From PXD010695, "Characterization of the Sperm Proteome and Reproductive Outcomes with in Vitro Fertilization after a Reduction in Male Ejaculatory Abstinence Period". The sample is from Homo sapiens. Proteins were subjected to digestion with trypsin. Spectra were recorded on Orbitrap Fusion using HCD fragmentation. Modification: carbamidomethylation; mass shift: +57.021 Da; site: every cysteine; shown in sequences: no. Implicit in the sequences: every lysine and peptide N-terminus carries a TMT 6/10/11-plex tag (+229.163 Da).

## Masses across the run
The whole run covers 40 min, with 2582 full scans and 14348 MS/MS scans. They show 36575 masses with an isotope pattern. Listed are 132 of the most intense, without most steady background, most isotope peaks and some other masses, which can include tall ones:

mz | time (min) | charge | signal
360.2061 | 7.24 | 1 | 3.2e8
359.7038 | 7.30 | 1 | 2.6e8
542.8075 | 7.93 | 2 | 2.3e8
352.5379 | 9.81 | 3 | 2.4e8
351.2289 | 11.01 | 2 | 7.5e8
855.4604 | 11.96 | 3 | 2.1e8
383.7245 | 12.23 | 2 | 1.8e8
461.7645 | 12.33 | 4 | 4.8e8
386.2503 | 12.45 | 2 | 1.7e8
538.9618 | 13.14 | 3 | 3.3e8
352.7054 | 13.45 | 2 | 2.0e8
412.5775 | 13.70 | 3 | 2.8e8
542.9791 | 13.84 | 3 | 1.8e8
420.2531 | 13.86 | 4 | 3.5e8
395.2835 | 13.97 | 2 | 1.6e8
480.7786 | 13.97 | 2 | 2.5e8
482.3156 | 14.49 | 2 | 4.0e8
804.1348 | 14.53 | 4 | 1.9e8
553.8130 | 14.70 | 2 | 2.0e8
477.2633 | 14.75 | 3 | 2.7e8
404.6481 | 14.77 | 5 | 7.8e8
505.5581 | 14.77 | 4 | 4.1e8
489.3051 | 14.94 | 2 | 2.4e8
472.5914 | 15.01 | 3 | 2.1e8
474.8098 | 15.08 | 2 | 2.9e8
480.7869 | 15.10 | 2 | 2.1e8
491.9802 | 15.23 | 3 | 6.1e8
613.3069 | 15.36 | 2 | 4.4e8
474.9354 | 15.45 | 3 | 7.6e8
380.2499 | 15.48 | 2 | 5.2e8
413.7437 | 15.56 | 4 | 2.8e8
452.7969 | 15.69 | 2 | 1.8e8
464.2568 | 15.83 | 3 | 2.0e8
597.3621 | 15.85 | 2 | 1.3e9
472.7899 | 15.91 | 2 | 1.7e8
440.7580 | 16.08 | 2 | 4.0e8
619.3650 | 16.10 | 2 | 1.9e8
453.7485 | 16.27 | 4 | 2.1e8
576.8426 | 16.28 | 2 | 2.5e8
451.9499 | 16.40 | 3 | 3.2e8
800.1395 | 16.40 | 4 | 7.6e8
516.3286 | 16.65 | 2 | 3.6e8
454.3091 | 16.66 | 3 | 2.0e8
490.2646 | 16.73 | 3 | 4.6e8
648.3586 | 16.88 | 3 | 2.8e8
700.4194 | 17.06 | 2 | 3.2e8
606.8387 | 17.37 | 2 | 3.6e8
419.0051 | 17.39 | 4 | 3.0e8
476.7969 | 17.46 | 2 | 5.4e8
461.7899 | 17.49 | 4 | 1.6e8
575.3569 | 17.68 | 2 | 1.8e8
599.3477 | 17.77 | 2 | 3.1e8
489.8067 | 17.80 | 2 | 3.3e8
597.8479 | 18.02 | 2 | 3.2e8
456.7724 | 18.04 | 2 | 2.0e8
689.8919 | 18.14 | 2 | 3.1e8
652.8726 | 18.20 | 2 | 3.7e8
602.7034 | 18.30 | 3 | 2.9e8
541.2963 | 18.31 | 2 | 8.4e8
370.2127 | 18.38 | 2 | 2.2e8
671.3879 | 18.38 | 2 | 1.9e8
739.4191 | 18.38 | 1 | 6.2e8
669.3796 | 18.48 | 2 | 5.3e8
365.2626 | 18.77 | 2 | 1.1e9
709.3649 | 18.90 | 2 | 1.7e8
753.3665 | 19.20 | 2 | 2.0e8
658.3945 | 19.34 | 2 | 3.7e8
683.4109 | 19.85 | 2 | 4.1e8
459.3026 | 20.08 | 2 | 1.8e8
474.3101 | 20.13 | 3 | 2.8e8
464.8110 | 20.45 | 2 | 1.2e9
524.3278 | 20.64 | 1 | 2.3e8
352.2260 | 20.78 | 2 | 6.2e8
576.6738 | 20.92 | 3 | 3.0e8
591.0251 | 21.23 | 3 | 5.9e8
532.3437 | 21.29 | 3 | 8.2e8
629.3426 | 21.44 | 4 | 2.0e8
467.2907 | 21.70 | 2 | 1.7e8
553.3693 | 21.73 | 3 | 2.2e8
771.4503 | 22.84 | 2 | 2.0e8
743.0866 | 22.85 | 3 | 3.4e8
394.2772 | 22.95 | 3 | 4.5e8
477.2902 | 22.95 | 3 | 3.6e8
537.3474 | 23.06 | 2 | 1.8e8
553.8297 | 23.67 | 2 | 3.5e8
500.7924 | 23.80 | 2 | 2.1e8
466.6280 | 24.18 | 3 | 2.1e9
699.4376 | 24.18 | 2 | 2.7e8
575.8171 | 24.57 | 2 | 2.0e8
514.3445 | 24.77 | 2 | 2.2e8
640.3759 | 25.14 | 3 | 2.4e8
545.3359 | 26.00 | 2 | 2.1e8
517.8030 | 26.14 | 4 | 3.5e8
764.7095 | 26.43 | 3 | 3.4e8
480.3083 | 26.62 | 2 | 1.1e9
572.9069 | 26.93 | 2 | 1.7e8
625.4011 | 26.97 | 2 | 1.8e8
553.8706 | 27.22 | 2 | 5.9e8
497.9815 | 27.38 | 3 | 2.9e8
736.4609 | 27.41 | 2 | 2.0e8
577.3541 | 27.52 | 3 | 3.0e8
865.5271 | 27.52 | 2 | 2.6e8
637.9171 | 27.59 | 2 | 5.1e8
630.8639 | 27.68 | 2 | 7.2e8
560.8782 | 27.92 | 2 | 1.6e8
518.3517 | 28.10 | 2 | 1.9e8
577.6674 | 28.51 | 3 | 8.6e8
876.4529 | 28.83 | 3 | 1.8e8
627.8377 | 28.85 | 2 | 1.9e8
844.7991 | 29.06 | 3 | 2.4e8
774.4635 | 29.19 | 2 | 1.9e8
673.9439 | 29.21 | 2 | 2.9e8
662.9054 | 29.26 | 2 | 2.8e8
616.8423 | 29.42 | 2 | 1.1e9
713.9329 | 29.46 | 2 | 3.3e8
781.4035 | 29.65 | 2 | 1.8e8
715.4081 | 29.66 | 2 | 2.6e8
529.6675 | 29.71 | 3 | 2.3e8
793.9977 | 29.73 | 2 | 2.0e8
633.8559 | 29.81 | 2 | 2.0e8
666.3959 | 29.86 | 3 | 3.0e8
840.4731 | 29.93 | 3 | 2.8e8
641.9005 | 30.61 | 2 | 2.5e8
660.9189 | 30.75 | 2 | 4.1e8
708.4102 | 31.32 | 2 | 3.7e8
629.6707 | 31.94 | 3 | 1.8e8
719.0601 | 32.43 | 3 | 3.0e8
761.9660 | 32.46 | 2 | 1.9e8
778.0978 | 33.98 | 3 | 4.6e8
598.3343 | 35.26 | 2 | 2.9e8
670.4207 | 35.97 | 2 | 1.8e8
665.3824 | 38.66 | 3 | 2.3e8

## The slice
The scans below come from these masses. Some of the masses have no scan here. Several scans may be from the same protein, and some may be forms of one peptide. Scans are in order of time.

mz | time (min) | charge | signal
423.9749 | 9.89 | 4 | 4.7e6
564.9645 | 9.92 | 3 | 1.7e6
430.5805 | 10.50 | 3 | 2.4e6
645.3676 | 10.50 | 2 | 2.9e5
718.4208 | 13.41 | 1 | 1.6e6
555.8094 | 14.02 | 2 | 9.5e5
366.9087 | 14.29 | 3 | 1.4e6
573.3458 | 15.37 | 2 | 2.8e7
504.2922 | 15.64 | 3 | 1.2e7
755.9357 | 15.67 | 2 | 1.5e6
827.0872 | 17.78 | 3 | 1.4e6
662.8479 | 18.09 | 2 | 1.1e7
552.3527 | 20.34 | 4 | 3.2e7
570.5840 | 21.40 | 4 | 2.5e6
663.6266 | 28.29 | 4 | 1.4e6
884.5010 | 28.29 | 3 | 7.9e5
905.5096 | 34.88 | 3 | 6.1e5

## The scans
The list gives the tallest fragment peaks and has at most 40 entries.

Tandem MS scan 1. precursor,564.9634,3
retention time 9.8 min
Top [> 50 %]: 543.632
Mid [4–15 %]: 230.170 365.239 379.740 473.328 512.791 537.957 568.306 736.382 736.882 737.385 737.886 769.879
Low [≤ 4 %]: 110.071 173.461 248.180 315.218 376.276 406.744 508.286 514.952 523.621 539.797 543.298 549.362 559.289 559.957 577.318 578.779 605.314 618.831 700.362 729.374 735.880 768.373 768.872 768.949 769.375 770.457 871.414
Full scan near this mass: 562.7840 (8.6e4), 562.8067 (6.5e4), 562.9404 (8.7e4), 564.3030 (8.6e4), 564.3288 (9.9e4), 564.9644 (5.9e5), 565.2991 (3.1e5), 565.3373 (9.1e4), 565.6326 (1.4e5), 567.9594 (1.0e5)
Potential peptides:
- YM(ox)EHEERPK (99%)
Protein: Heat shock 70 kDa protein 4L (HSPA4L, O95757)
Peak labels: imm(H) at 110.071, cleaved tag at 230.170, y3++ at 315.218, a1 at 365.239, y1 at 376.276, y4++ at 379.740, y2 at 473.328, y6++ at 512.791, parent-CH4SO+++ at 543.632, parent-NH3+++ at 559.289, y7-H2O++ at 568.306, b3-CH4SO at 605.314, b5-CH4SO at 871.414

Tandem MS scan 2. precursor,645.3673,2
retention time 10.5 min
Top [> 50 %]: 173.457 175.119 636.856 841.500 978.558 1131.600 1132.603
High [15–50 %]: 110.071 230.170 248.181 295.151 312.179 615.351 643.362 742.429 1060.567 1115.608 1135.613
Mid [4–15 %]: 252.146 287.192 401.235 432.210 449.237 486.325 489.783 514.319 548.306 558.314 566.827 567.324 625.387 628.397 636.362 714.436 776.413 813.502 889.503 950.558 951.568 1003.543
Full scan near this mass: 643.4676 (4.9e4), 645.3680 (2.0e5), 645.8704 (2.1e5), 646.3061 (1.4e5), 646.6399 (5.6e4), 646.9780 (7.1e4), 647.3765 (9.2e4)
Potential peptides:
- GNLEVVHHR (99%)
Protein: Elongator complex protein 1 (ELP1, O95163)
Peak labels: imm(H) at 110.071, y1 at 175.119, cleaved tag at 230.170, b1 at 287.192, y2-NH3 at 295.151, y2 at 312.179, b2 at 401.235, y3-NH3 at 432.210, y3 at 449.237, a3 at 486.325, b7++ at 489.783, b3 at 514.319, y4 at 548.306, b8++ at 558.314, parent-H2O++ at 636.362, parent-NH3++ at 636.856, b4 at 643.362, a5 at 714.436, b5 at 742.429, y6 at 776.413, a6 at 813.502, b6 at 841.500, y7 at 889.503, a7 at 950.558, b7 at 978.558, y8 at 1003.543, b8 at 1115.608

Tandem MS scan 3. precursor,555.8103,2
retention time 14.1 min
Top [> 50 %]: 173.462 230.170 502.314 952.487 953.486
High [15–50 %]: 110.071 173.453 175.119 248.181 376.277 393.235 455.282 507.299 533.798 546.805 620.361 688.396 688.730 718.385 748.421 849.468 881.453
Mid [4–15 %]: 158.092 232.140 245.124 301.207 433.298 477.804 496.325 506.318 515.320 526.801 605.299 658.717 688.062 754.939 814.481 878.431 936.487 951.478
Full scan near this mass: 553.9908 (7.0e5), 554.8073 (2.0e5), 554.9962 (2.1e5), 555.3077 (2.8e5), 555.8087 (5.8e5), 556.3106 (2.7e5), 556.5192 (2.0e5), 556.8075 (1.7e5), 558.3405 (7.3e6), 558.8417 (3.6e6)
Potential peptides:
- YLNQTSR (99%)
Protein: Squalene synthase (FDFT1, P37268)
Peak labels: y1-NH3 at 158.092, y1 at 175.119, cleaved tag at 230.170, y2-NH3 at 245.124, b1 at 393.235, b2 at 506.318, parent-H2O++ at 546.805, y5 at 605.299, b3 at 620.361, y6 at 718.385, b4 at 748.421, b5 at 849.468

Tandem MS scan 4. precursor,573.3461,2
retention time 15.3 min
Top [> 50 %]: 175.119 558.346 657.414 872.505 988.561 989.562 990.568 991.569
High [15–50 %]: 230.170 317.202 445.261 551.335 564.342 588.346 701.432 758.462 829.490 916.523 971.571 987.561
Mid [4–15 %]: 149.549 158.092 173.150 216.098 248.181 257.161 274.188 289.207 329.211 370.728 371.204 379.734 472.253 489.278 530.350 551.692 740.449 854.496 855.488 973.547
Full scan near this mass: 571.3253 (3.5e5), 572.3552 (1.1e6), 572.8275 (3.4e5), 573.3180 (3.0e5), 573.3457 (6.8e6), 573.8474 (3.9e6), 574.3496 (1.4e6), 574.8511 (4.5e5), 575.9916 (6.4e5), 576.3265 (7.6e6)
Potential peptides:
- SQIVTNVR (99%)
Protein: Heat shock 70 kDa protein 4L (HSPA4L, O95757)
Peak labels: y1-NH3 at 158.092, y1 at 175.119, internal-TN at 216.098, cleaved tag at 230.170, y2-NH3 at 257.161, y2 at 274.188, a1 at 289.207, b1 at 317.202, y3-NH3 at 371.204, b2 at 445.261, y4-NH3 at 472.253, y4 at 489.278, a3 at 530.350, b3 at 558.346, parent-H2O++ at 564.342, y5 at 588.346, b4 at 657.414, y6 at 701.432, b5-H2O at 740.449, b5 at 758.462, y7 at 829.490, b6-H2O at 854.496, b6 at 872.505, b7 at 971.571

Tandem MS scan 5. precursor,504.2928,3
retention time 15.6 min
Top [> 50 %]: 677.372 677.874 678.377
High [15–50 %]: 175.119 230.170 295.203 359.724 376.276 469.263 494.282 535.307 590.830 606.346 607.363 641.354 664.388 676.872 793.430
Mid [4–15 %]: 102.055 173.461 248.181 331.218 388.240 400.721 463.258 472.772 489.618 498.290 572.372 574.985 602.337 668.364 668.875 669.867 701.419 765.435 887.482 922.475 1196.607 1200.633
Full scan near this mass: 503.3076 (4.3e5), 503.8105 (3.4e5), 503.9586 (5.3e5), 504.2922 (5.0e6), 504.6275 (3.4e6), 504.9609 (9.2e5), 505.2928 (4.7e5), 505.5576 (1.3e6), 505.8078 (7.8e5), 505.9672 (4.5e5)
Potential peptides:
- TYLGEEGKR (99%)
Protein: N-terminal Xaa-Pro-Lys N-methyltransferase 1 (NTMT1, Q9BV86)
Peak labels: imm(E) at 102.055, y1 at 175.119, cleaved tag at 230.170, y3++ at 295.203, b1 at 331.218, y4++ at 359.724, b2 at 494.282, parent-H2O+++ at 498.290, y3-NH3 at 572.372, y8++ at 590.830, b3 at 607.363, b4 at 664.388, b8++ at 668.875, y4-NH3 at 701.419, a5 at 765.435, b5 at 793.430, y6-NH3 at 887.482, b6 at 922.475

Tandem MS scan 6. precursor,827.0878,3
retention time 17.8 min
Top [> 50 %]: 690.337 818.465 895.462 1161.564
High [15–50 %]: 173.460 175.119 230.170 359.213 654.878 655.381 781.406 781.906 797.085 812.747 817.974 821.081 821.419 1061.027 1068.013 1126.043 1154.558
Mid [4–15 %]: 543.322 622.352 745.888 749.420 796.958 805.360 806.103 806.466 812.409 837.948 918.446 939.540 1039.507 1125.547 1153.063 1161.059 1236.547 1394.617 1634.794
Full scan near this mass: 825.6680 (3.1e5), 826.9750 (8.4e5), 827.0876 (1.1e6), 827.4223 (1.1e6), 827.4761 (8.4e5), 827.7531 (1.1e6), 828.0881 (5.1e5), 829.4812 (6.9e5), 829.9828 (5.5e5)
Potential peptides:
- EGPNKTGTSCALDCGAGIGR (99%)
Protein: N-terminal Xaa-Pro-Lys N-methyltransferase 1 (NTMT1, Q9BV86)
Peak labels: y1 at 175.119, cleaved tag at 230.170, b1 at 359.213, b6++ at 543.322, b8++ at 622.352, y7 at 690.337, b10++ at 745.888, b11++ at 781.406, b11++ M+1 at 781.906, y8 at 805.360, parent-H2O+++ at 821.081, parent-NH3+++ at 821.419, b12++ at 837.948, b13++ at 895.462, y9 at 918.446, b16++ at 1039.507, y19++ at 1061.027, b17++ at 1068.013, b19++ at 1153.063, y12 at 1236.547, y14 at 1394.617

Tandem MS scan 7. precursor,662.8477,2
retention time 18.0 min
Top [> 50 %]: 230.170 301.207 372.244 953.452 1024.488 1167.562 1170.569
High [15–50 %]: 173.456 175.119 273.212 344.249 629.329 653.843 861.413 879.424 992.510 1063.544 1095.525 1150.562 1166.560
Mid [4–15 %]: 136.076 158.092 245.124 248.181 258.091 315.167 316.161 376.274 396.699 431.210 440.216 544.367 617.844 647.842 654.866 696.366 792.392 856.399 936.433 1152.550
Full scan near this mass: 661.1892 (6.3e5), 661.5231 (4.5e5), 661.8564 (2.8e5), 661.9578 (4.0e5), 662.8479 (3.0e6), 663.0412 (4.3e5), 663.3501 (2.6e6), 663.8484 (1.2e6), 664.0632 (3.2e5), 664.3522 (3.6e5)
Potential peptides:
- AAPCYSLASR (99%)
Protein: Protein CIMAP1C (CIMAP1C, Q8IXM7)
Peak labels: imm(Y) at 136.076, y1-NH3 at 158.092, y1 at 175.119, cleaved tag at 230.170, y2-NH3 at 245.124, internal-PC at 258.091, a1 at 273.212, b1 at 301.207, y3-NH3 at 316.161, a2 at 344.249, b2 at 372.244, b4 at 629.329, parent-H2O++ at 653.843, y6 at 696.366, b5 at 792.392, y7 at 856.399, b6-H2O at 861.413, b6 at 879.424, y8-NH3 at 936.433, y8 at 953.452, b7 at 992.510, y9 at 1024.488, b8 at 1063.544

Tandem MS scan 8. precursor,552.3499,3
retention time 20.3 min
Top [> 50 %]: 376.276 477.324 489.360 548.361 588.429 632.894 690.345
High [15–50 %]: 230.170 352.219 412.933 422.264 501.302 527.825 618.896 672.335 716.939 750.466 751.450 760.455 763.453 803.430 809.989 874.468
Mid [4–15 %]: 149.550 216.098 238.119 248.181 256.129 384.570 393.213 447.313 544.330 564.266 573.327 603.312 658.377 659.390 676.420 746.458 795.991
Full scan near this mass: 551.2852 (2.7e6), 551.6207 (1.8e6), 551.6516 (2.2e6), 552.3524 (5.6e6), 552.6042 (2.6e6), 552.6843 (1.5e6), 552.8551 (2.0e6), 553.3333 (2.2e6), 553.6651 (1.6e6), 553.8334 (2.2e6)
Potential peptides: unassigned

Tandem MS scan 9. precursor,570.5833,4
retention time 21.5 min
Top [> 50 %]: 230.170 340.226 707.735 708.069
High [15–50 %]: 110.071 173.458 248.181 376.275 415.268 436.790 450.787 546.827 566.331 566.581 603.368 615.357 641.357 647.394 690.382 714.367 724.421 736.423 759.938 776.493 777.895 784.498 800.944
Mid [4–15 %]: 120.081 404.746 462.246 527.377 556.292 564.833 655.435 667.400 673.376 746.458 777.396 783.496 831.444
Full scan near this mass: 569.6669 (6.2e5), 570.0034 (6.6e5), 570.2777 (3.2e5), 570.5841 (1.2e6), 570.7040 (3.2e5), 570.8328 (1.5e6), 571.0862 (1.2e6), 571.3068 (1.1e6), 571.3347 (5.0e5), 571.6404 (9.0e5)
Potential peptides:
- KQNAPMTLEEFRK (99%)
Protein: Golgi-specific brefeldin A-resistance guanine nucleotide exchange factor 1 (GBF1, Q92538)
Peak labels: imm(F) at 120.081, cleaved tag at 230.170, y3++ at 340.226, y1 at 376.275, y4++ at 404.746, b3++ at 415.268, b4++ at 450.787, b6++ at 564.833, parent-NH3++++ at 566.331, parent-NH3++++ M+1 at 566.581, b7++ at 615.357, y9++ at 690.382, b9++ at 736.423, b10++ at 800.944

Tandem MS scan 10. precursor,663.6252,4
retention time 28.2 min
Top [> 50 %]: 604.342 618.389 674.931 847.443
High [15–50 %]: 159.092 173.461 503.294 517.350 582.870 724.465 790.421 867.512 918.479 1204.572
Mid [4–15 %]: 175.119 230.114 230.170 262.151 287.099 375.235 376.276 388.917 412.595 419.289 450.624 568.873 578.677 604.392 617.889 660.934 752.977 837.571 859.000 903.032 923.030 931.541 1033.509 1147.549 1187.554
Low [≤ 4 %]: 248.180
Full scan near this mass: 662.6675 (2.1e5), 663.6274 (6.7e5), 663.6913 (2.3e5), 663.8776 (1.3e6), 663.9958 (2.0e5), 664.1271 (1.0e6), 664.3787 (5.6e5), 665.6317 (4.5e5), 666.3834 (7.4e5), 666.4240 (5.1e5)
Potential peptides:
- HKIPVMALVGNDAGWTQISR (99%)
Protein: 2-hydroxyacyl-CoA lyase 2 (ILVBL, A1L0T0)
Peak labels: imm(W) at 159.092, y1 at 175.119, internal-TQ at 230.114, cleaved tag at 230.170, y2 at 262.151, internal-GND at 287.099, y3 at 375.235, b6+++ at 388.917, b7+++ at 412.595, b3++ at 419.289, y4 at 503.294, b5++ at 517.350, b12+++ at 578.677, b6++ at 582.870, y5 at 604.342, b7++ at 618.389, b8++ at 674.931, b9++ at 724.465, b10++ at 752.977, y6 at 790.421, b3 at 837.571, y7 at 847.443, b12-NH3++ at 859.000, b12++ at 867.512, b13++ at 903.032, y8 at 918.479, b14-NH3++ at 923.030, b14++ at 931.541, y9 at 1033.509, y10 at 1147.549, y11-NH3 at 1187.554, y11 at 1204.572

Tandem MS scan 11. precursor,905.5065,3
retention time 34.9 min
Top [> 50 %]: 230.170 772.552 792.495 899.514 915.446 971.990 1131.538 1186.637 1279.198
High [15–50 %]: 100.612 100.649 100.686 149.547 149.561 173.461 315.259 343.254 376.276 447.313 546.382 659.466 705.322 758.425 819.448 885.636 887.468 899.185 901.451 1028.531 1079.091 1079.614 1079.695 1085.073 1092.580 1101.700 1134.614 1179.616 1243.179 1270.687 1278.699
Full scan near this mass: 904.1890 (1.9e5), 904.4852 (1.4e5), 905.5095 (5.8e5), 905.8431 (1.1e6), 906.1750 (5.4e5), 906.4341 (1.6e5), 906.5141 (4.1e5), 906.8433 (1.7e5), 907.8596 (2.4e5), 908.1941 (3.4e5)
Potential peptides: unidentified

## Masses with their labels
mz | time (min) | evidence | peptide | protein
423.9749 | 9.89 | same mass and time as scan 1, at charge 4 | YM(ox)EHEERPK | HSPA4L
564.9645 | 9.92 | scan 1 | YM(ox)EHEERPK | HSPA4L
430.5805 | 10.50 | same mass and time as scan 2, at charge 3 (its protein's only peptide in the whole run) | GNLEVVHHR | ELP1 (rests on one peptide)
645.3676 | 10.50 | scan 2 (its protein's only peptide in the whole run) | GNLEVVHHR | ELP1 (rests on one peptide)
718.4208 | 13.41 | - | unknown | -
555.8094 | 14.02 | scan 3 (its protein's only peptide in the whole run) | YLNQTSR | FDFT1 (rests on one peptide)
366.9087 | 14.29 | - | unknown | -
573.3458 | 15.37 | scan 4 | SQIVTNVR | HSPA4L
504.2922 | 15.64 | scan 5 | TYLGEEGKR | NTMT1
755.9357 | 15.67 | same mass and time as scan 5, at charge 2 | TYLGEEGKR | NTMT1
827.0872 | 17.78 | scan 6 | EGPNKTGTSCALDCGAGIGR | NTMT1
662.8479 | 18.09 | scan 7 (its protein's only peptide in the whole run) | AAPCYSLASR | CIMAP1C (rests on one peptide)
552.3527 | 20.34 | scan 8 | unknown | -
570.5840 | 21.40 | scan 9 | KQNAPMTLEEFRK | GBF1
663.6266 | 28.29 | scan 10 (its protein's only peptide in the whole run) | HKIPVMALVGNDAGWTQISR | ILVBL (rests on one peptide)
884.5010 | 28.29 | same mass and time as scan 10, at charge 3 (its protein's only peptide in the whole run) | HKIPVMALVGNDAGWTQISR | ILVBL (rests on one peptide)
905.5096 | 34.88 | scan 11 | unknown | -

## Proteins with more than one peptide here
- Scans 1 and 4: 2 peptides of Heat shock 70 kDa protein 4L (HSPA4L, O95757). These scans cover residues 54-61 and 692-700 of its 839 residues.
- Scans 5 and 6: 2 peptides of N-terminal Xaa-Pro-Lys N-methyltransferase 1 (NTMT1, Q9BV86). These scans cover residues 55-74 and 102-110 of its 223 residues.